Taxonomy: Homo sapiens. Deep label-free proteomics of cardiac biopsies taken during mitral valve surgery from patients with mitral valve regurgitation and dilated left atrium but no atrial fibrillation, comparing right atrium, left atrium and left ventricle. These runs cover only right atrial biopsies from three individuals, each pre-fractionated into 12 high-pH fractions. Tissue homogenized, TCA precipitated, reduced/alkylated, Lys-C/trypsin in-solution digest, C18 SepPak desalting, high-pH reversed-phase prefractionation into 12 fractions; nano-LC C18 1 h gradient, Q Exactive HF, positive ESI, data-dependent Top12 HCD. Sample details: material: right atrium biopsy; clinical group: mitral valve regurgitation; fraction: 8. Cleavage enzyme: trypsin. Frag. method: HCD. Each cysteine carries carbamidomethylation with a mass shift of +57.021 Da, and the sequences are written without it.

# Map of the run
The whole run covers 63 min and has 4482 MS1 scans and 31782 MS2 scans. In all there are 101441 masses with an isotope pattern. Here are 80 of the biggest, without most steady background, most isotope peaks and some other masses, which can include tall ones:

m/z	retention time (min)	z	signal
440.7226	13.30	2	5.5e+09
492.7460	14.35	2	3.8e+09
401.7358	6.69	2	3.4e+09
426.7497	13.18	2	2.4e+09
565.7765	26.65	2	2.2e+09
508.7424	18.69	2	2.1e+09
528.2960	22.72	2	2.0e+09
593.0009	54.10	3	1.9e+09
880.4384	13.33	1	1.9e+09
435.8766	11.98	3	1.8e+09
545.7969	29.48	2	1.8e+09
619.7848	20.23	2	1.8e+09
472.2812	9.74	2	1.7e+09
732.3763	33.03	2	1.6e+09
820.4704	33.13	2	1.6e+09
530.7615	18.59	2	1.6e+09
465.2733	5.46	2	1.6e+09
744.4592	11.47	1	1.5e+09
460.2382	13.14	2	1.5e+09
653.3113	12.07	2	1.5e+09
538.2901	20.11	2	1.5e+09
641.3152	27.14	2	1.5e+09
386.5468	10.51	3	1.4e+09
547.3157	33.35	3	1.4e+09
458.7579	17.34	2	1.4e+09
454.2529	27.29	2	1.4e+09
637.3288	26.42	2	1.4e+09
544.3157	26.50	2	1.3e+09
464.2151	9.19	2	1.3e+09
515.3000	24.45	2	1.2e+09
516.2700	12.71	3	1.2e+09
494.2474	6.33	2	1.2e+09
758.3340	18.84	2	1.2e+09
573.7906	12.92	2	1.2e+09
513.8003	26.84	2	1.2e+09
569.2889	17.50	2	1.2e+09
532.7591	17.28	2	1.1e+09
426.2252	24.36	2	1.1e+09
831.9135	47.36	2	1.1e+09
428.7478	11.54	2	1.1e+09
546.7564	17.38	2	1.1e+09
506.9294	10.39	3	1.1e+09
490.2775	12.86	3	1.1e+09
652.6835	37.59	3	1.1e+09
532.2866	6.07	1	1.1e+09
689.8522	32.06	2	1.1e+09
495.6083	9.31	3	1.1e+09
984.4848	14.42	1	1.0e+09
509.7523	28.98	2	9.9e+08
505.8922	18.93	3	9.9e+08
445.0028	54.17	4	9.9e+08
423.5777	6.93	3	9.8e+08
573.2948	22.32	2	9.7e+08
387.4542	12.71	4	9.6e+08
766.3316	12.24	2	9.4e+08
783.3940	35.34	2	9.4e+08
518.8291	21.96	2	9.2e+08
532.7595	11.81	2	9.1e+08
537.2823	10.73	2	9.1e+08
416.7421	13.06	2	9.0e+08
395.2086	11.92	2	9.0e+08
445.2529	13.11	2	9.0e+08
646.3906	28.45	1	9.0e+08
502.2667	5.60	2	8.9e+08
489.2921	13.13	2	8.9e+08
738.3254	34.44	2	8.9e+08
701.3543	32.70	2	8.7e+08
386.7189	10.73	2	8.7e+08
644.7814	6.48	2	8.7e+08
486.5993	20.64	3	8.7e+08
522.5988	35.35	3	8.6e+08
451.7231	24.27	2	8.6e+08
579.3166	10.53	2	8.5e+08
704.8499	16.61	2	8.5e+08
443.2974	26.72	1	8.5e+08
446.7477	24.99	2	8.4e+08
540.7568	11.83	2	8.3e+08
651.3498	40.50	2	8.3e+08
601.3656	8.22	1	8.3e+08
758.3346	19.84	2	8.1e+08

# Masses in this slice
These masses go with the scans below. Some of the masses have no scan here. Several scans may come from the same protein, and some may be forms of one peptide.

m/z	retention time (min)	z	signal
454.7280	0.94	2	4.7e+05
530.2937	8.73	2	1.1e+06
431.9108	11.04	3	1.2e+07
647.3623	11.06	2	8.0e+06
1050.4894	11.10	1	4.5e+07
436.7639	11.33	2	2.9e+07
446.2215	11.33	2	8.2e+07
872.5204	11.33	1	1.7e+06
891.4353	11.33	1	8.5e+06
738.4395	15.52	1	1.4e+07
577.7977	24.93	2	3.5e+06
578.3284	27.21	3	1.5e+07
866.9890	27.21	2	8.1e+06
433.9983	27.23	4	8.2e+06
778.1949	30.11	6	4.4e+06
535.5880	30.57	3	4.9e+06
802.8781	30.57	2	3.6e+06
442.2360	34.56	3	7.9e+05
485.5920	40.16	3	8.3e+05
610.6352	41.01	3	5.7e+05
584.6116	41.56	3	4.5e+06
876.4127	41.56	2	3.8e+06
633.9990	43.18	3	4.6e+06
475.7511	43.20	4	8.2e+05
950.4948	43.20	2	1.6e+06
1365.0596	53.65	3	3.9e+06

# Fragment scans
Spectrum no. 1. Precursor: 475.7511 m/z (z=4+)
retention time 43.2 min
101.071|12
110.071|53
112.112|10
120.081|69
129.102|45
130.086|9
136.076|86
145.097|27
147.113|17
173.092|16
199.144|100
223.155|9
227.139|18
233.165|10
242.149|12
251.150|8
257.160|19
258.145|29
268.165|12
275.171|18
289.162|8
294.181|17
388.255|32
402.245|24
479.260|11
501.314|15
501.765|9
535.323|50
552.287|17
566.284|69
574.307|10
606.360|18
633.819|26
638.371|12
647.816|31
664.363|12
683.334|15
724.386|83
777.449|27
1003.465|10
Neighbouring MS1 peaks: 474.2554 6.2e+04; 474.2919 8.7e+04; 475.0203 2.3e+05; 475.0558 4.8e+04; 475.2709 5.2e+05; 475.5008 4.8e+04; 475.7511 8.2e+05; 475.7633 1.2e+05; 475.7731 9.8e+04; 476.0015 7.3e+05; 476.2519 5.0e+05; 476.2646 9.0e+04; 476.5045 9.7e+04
Peptide matches:
  KSVTDSIRDEYAFLQK [fairly confident, 90%]
Peak identities: 101.071 imm(Q) | 120.081 imm(F) | 129.102 y1-H2O | 130.086 y1-NH3 | 136.076 imm(Y) | 147.113 y1 | 242.149 internal LQ | 257.160 y2-H2O | 258.145 y2-NH3 | 268.165 y4^2 | 275.171 y2 | 388.255 y3 | 501.765 b9^2 | 535.323 y4 | 566.284 b10^2 | 606.360 y5 | 647.816 b11^2 | 683.334 b12^2

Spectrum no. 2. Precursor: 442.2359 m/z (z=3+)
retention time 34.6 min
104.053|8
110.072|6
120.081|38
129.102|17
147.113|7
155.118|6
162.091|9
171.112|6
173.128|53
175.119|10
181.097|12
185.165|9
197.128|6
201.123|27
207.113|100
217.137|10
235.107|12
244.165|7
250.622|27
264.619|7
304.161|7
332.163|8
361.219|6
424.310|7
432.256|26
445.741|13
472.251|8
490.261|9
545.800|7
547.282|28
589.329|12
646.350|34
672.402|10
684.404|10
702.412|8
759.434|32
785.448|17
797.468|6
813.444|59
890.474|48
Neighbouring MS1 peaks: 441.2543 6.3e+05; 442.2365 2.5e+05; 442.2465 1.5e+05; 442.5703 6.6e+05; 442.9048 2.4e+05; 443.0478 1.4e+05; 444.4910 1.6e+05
Peptide matches:
  SFTVMLVDERK [confident, 99%]
Peak identities: 104.053 imm(M) | 120.081 imm(F) | 129.102 y1-H2O | 147.113 y1 | 173.128 internal TV-CO | 201.123 internal TV | 207.113 a2 | 235.107 b2 | 332.163 internal TVM | 432.256 y3 | 445.741 y7^2 | 545.800 y9^2 | 547.282 y4 | 646.350 y5 | 759.434 y6 | 890.474 y7

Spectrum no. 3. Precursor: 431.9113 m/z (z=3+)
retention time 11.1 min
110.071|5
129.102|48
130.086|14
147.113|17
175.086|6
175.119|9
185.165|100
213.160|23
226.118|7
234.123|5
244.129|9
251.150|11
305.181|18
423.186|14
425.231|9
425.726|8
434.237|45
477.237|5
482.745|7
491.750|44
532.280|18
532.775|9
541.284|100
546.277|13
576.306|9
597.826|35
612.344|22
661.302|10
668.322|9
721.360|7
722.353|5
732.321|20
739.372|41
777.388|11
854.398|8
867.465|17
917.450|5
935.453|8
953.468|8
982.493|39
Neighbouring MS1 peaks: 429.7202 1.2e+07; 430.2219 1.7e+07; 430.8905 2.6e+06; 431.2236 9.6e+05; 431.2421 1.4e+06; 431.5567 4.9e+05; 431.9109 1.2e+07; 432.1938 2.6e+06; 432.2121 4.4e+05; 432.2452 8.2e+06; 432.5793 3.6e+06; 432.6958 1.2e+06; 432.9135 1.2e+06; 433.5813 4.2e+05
Peptide matches:
  VIVDKYRDGTK [confident, 99%]
Peak identities: 129.102 y1-H2O | 130.086 y1-NH3 | 147.113 y1 | 185.165 a2 | 213.160 b2 | 244.129 internal DK | 305.181 y3 | 425.231 y7-H2O^2 | 425.726 y7-NH3^2 | 434.237 y7^2 | 482.745 y8-H2O^2 | 491.750 y8^2 | 532.280 y9-H2O^2 | 532.775 y9-NH3^2 | 541.284 y9^2 | 576.306 y5 | 597.826 y10^2 | 721.360 y6-H2O | 739.372 y6 | 867.465 y7 | 982.493 y8

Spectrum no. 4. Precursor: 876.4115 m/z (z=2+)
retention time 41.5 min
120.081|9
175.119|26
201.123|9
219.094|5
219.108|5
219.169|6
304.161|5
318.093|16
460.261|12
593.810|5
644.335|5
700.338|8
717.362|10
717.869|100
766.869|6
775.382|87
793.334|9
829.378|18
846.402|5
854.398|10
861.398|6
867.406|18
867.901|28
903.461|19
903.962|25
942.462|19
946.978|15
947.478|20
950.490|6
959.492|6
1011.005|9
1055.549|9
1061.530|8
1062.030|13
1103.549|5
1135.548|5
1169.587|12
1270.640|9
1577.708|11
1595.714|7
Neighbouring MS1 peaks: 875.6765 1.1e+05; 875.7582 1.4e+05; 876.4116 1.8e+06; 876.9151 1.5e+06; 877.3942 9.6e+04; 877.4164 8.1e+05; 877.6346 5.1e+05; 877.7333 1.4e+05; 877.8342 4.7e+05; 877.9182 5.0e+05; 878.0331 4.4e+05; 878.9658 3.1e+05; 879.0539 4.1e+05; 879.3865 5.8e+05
Peptide matches:
  SDDFTNLLEQERER [confident, 99%]
Peak identities: 120.081 imm(F) | 175.119 y1 | 304.161 y2 | 318.093 b3 | 460.261 y3 | 593.810 y9^2 | 644.335 y10^2 | 700.338 y5-NH3 | 717.362 y5 | 717.869 y11^2 | 766.869 y12-NH3^2 | 775.382 y12^2 | 793.334 b7 | 829.378 y6-NH3 | 846.402 y6 | 867.406 prec-H2O^2 | 867.901 prec-NH3^2 | 942.462 y7-NH3 | 959.492 y7 | 1055.549 y8-NH3 | 1169.587 y9-NH3 | 1270.640 y10-NH3 | 1577.708 b13

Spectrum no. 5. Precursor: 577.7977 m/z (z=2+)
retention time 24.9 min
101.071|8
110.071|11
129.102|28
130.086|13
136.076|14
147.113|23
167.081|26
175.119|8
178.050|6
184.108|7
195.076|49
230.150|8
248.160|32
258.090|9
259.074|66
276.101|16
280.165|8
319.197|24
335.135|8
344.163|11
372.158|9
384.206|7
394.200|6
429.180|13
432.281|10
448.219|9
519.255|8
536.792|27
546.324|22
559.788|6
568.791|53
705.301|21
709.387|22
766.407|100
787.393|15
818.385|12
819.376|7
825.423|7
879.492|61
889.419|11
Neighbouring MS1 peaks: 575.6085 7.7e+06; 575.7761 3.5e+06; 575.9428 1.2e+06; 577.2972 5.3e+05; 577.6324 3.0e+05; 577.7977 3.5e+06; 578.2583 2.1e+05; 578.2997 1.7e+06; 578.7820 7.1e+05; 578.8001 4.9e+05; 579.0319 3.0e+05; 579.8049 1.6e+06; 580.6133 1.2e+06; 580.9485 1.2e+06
Peptide matches:
  QM(ox)IGYNLATK [confident, 99%]
Peak identities: 101.071 a1 | 129.102 y1-H2O | 130.086 y1-NH3 | 136.076 imm(Y) | 147.113 y1 | 230.150 y2-H2O | 248.160 y2 | 258.090 b2-H2O | 259.074 b2-NH3 | 276.101 b2 | 319.197 y3 | 335.135 internal GYN | 372.158 b3-NH3 | 429.180 b4-NH3 | 432.281 y4 | 448.219 internal IGYN | 546.324 y5 | 568.791 prec-H2O^2 | 705.301 b6-H2O | 709.387 y6 | 766.407 y7 | 818.385 b7-H2O | 819.376 b7-NH3 | 879.492 y8 | 889.419 b8-H2O

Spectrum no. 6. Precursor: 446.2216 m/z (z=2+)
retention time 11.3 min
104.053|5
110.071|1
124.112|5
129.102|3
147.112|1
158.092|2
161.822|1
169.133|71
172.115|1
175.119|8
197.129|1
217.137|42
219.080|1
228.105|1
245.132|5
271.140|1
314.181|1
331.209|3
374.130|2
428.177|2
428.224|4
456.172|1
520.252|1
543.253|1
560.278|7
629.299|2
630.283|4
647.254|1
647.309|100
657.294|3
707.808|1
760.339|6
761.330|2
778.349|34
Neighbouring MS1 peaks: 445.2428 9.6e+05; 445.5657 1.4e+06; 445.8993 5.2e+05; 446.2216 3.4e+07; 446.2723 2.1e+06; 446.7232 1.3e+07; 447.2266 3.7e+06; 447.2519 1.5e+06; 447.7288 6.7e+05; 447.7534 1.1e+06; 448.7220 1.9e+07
Peptide matches:
  LMSDNGVR [confident, 99%]
Peak identities: 104.053 imm(M) | 158.092 y1-NH3 | 175.119 y1 | 217.137 a2 | 219.080 internal MS | 245.132 b2 | 271.140 internal NGV | 314.181 y3-NH3 | 331.209 y3 | 374.130 internal SDNG | 428.224 y4-NH3 | 543.253 y5-NH3 | 560.278 y5 | 629.299 y6-H2O | 630.283 y6-NH3 | 647.309 y6 | 760.339 y7-H2O | 761.330 y7-NH3 | 778.349 y7

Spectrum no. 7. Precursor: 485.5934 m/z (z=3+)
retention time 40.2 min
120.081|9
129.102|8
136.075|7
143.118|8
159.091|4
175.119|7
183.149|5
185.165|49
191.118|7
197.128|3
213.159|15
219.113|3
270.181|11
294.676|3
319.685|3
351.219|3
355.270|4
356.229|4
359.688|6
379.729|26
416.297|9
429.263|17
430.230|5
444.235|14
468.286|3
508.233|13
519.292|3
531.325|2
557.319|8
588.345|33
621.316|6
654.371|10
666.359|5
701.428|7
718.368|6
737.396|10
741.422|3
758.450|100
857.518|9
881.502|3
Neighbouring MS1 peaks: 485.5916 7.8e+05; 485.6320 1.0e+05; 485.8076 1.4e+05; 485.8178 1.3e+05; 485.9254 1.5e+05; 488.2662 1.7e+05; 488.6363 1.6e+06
Peptide matches:
  AFYKGVAPLWM(ox)R [confident, 99%]
Peak identities: 120.081 imm(F) | 136.075 imm(Y) | 159.091 imm(W) | 175.119 y1 | 191.118 a2 | 219.113 b2 | 359.688 y5^2 | 444.235 y3-CH4SO | 508.233 y3 | 557.319 y4-CH4SO | 621.316 y4 | 654.371 y5-CH4SO | 666.359 b6 | 718.368 y5 | 737.396 b7 | 881.502 y8-CH4SO

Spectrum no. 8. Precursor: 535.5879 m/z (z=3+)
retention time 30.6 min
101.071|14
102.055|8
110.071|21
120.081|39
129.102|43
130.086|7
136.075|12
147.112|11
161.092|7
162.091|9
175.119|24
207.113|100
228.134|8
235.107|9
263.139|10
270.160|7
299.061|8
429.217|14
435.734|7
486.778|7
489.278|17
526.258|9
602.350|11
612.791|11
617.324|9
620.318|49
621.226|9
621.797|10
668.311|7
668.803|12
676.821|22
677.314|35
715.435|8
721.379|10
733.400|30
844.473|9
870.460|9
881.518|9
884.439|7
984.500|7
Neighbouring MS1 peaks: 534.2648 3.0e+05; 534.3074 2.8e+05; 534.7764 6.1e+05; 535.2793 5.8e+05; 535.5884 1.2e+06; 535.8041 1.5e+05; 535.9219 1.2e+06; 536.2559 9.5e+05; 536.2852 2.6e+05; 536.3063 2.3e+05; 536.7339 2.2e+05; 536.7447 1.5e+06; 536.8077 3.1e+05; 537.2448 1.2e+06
Peptide matches:
  SFQEENHIMSNLR [confident, 99%]
Peak identities: 101.071 imm(Q) | 102.055 imm(E) | 110.071 imm(H) | 120.081 imm(F) | 175.119 y1 | 207.113 a2 | 228.134 internal NL | 235.107 b2 | 435.734 y7^2 | 489.278 y4 | 612.791 y10-H2O^2 | 620.318 y5 | 621.797 y10^2 | 676.821 y11-H2O^2 | 677.314 y11-NH3^2 | 733.400 y6 | 870.460 y7 | 984.500 y8

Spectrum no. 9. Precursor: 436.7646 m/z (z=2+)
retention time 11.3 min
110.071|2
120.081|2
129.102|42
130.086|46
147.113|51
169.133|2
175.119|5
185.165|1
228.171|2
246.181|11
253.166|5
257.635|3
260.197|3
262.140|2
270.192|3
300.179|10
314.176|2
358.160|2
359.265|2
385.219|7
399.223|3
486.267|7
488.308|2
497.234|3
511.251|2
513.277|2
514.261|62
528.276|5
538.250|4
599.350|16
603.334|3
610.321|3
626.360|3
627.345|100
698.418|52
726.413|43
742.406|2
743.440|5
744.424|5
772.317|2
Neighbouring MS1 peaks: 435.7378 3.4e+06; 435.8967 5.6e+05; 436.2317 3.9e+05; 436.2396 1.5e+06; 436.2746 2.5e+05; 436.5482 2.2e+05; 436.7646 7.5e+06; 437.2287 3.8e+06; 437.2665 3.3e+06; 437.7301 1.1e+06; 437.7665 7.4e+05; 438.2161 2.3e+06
Peptide matches:
  LRDELVK [confident, 99%]
Peak identities: 129.102 y1-H2O | 130.086 y1-NH3 | 147.113 y1 | 228.171 y2-H2O | 246.181 y2 | 253.166 b2-NH3 | 257.635 b4^2 | 270.192 b2 | 314.176 b5^2 | 358.160 internal DEL | 359.265 y3 | 385.219 b3 | 486.267 a4 | 488.308 y4 | 497.234 b4-NH3 | 514.261 b4 | 599.350 a5 | 603.334 y5 | 610.321 b5-NH3 | 627.345 b5 | 698.418 a6 | 726.413 b6 | 742.406 y6-NH3

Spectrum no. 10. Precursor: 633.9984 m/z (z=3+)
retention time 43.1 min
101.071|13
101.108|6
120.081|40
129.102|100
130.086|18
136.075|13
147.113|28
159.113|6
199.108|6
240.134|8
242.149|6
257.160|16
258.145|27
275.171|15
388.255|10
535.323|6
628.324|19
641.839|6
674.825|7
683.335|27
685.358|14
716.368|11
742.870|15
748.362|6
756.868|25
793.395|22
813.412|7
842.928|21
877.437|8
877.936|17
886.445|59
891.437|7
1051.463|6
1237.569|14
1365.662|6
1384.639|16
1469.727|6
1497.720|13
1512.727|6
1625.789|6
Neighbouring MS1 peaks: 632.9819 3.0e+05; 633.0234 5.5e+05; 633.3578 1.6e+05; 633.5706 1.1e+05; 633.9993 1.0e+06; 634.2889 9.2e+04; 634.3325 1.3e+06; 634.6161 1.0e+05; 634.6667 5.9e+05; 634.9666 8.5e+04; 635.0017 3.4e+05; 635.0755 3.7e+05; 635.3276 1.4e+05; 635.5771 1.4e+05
Same neutral mass as scan 1, in a different charge state and at about the same time. Shared peaks include scan 1's b12^2, y1, y2, y3 and y4.
Peptide matches:
  KSVTDSIRDEYAFLQK [confident, 99%]
Peak identities: 101.071 imm(Q) | 101.108 a1 | 120.081 imm(F) | 129.102 y1-H2O | 130.086 y1-NH3 | 136.075 imm(Y) | 147.113 y1 | 199.108 b2-NH3 | 242.149 internal LQ | 257.160 y2-H2O | 258.145 y2-NH3 | 275.171 y2 | 388.255 y3 | 535.323 y4 | 628.324 prec-NH3^3 | 641.839 y10^2 | 674.825 b12-NH3^2 | 683.335 b12^2 | 685.358 y11^2 | 742.870 y12^2 | 748.362 b13-NH3^2 | 756.868 b13^2 | 793.395 y13^2 | 813.412 b14^2 | 842.928 y14^2 | 877.437 b15^2 | 877.936 y15-NH3^2 | 886.445 y15^2 | 1365.662 b12 | 1512.727 b13

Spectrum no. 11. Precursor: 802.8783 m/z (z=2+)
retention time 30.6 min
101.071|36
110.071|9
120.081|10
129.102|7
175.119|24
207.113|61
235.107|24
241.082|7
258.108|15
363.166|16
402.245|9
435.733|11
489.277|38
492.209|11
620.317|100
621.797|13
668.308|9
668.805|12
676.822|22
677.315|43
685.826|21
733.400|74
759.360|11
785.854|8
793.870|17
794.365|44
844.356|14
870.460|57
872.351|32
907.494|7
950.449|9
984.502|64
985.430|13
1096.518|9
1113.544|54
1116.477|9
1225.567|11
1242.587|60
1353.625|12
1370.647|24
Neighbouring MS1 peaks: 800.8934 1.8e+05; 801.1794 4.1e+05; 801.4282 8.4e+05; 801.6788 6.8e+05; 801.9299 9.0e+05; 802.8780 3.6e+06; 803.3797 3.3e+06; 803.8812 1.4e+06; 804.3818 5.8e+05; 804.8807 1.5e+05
The same neutral mass as scan 8, at another charge and at about the same time. Shared peaks include that scan's y1, y4, y5, y6, y7, y7^2, y8 and y10^2.
Peptide matches:
  SFQEENHIMSNLR [confident, 99%]
Peak identities: 101.071 imm(Q) | 110.071 imm(H) | 120.081 imm(F) | 175.119 y1 | 207.113 a2 | 235.107 b2 | 258.108 internal QE | 363.166 b3 | 402.245 y3 | 435.733 y7^2 | 489.277 y4 | 492.209 b4 | 620.317 y5 | 621.797 y10^2 | 676.822 y11-H2O^2 | 677.315 y11-NH3^2 | 685.826 y11^2 | 733.400 y6 | 759.360 y12^2 | 793.870 prec-H2O^2 | 794.365 prec-NH3^2 | 844.356 a7 | 870.460 y7 | 872.351 b7 | 984.502 y8 | 985.430 b8 | 1096.518 y9-NH3 | 1113.544 y9 | 1116.477 b9 | 1225.567 y10-NH3 | 1242.587 y10 | 1353.625 y11-NH3 | 1370.647 y11

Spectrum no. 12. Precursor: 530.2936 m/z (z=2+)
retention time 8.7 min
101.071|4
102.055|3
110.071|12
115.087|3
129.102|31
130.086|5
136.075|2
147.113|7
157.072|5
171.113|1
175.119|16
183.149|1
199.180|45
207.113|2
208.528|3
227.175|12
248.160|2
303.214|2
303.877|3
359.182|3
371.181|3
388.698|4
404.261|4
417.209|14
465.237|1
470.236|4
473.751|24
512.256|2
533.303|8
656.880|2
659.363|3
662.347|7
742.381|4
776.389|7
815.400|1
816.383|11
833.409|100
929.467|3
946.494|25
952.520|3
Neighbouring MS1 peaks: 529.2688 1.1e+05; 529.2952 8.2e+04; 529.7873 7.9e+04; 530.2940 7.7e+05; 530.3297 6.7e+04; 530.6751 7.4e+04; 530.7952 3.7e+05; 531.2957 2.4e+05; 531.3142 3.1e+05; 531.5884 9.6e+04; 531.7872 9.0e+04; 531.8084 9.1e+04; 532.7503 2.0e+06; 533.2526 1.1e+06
Peptide matches:
  ILGNEETKR [confident, 99%]
Peak identities: 102.055 imm(E) | 171.113 internal LG | 175.119 y1 | 199.180 a2 | 227.175 b2 | 303.214 y2 | 388.698 y6^2 | 404.261 y3 | 417.209 y7^2 | 465.237 y8-NH3^2 | 473.751 y8^2 | 533.303 y4 | 662.347 y5 | 776.389 y6 | 815.400 y7-H2O | 816.383 y7-NH3 | 833.409 y7 | 929.467 y8-NH3 | 946.494 y8

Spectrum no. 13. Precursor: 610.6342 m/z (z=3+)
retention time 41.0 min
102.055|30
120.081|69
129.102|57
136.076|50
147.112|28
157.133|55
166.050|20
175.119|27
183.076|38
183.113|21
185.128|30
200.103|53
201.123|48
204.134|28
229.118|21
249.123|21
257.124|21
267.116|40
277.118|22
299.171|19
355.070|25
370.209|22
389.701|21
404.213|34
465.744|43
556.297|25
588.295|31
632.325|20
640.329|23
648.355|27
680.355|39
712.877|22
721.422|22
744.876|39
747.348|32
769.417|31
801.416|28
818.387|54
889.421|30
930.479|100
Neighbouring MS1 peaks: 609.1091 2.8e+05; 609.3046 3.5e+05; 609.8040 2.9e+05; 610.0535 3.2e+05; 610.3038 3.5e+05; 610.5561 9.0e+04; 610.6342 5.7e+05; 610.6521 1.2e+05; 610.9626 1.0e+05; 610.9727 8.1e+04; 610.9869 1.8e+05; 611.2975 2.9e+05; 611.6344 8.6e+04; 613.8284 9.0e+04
Peptide matches: unidentified

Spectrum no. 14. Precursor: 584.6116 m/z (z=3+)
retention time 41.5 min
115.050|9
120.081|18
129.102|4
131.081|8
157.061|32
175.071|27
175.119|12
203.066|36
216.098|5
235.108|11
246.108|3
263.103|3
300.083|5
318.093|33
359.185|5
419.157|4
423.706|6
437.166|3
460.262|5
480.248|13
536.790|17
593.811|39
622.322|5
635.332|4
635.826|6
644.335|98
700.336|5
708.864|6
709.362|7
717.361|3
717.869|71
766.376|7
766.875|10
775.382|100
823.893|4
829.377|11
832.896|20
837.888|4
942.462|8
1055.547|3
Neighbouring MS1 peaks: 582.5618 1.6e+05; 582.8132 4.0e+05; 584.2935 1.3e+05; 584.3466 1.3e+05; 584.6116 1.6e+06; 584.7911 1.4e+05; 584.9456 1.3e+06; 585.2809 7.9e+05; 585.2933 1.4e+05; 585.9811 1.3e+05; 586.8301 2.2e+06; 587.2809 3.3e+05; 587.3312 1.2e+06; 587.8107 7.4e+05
The same neutral mass as scan 4, at another charge and at about the same time. The peaks in common include that scan's b3, y1, y3, y5, y9^2, y10^2, y11^2 and y12^2.
Peptide matches:
  SDDFTNLLEQERER [confident, 99%]
Peak identities: 120.081 imm(F) | 175.071 a2 | 175.119 y1 | 203.066 b2 | 216.098 internal TN | 235.108 internal DF-CO | 263.103 internal DF | 300.083 b3-H2O | 318.093 b3 | 359.185 y5^2 | 423.706 y6^2 | 460.262 y3 | 480.248 y7^2 | 536.790 y8^2 | 593.811 y9^2 | 635.332 y10-H2O^2 | 635.826 y10-NH3^2 | 644.335 y10^2 | 700.336 y5-NH3 | 708.864 y11-H2O^2 | 709.362 y11-NH3^2 | 717.361 y5 | 717.869 y11^2 | 766.376 y12-H2O^2 | 766.875 y12-NH3^2 | 775.382 y12^2 | 823.893 y13-H2O^2 | 829.377 y6-NH3 | 832.896 y13^2 | 942.462 y7-NH3 | 1055.547 y8-NH3

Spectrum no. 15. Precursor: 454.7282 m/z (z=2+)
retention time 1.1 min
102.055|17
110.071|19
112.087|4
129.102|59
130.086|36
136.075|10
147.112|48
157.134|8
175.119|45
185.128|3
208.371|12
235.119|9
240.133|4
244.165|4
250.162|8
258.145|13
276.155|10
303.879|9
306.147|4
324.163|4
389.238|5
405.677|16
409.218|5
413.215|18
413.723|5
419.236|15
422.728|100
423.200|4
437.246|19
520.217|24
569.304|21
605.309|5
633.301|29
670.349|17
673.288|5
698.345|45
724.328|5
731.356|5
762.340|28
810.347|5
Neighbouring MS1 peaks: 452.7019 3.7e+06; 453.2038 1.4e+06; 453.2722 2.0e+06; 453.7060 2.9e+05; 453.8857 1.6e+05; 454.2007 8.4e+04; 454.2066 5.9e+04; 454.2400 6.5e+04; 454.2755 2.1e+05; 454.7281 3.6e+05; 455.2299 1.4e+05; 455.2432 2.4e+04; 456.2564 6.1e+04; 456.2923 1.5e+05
Peptide matches:
  RM(ox)SELEK [confident, 98%]
Peak identities: 102.055 imm(E) | 112.087 imm(R-NH3) | 129.102 y1-H2O | 130.086 y1-NH3 | 147.112 y1 | 258.145 y2-H2O | 276.155 y2 | 389.238 y3 | 422.728 prec-CH4SO^2 | 520.217 b4 | 569.304 b5-CH4SO | 605.309 y5 | 633.301 b5 | 698.345 b6-CH4SO | 762.340 b6

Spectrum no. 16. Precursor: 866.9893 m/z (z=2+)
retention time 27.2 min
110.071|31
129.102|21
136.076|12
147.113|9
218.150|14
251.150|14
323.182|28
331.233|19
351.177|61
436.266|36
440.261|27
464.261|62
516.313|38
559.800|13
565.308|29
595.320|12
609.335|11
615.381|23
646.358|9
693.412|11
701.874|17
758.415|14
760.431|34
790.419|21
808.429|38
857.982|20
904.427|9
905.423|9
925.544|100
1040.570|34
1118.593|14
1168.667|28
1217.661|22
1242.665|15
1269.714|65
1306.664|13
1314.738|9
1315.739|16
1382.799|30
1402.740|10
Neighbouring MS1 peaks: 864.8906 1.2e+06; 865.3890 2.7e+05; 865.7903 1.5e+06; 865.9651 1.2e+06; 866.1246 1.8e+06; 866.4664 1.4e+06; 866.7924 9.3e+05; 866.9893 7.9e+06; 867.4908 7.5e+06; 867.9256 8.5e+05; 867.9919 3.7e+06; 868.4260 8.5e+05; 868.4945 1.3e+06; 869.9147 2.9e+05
Peptide matches:
  GGVHLTKDPNVVGQLAK [confident, 99%]
Peak identities: 110.071 imm(H) | 129.102 y1-H2O | 147.113 y1 | 218.150 y2 | 251.150 internal HL | 323.182 a4 | 331.233 y3 | 351.177 b4 | 436.266 a5 | 464.261 b5 | 516.313 y5 | 559.800 b11^2 | 565.308 b6 | 595.320 internal PNVVGQ | 609.335 b12^2 | 615.381 y6 | 701.874 b14^2 | 758.415 b15^2 | 760.431 y14^2 | 790.419 b8-H2O | 808.429 b8 | 857.982 prec-H2O^2 | 925.544 y9 | 1040.570 y10 | 1118.593 b11 | 1168.667 y11 | 1217.661 b12 | 1269.714 y12 | 1382.799 y13 | 1402.740 b14

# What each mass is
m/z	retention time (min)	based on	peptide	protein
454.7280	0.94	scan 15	RM(ox)SELEK	FILIP1
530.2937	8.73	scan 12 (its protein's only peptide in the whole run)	ILGNEETKR	DNAJC24 (rests on one peptide)
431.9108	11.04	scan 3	VIVDKYRDGTK	CNP
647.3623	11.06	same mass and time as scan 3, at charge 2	VIVDKYRDGTK	CNP
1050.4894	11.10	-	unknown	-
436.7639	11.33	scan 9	LRDELVK	FILIP1
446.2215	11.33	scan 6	LMSDNGVR	SUCLG2
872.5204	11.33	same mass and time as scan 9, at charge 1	LRDELVK	FILIP1
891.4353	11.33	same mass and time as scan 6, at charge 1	LMSDNGVR	SUCLG2
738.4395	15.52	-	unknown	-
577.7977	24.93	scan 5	QM(ox)IGYNLATK	SUCLG2
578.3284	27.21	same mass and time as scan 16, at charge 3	GGVHLTKDPNVVGQLAK	SUCLG2
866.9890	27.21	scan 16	GGVHLTKDPNVVGQLAK	SUCLG2
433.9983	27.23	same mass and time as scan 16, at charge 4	GGVHLTKDPNVVGQLAK	SUCLG2
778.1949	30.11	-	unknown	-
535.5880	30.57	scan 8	SFQEENHIMSNLR	FILIP1
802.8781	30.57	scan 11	SFQEENHIMSNLR	FILIP1
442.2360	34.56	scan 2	SFTVMLVDERK	FILIP1
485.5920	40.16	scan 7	AFYKGVAPLWM(ox)R	SLC25A3
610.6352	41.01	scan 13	unknown	-
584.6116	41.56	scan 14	SDDFTNLLEQERER	FILIP1
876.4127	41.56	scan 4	SDDFTNLLEQERER	FILIP1
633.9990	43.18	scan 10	KSVTDSIRDEYAFLQK	DNM1L
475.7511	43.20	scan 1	KSVTDSIRDEYAFLQK	DNM1L
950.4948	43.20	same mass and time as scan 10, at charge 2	KSVTDSIRDEYAFLQK	DNM1L
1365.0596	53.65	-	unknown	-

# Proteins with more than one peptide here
- Scans 2, 4, 8, 9, 11, 14 and 15: 5 peptides of Filamin-A-interacting protein 1 (FILIP1, Q7Z7B0). These scans cover residues 197-210, 236-242, 431-437, 503-513 and 827-839 of its 1213 residues.
- Scans 5, 6 and 16: 3 peptides of Succinate--CoA ligase [GDP-forming] subunit beta, mitochondrial (SUCLG2, Q96I99). These scans cover residues 48-55 and 102-128 of its 432 residues.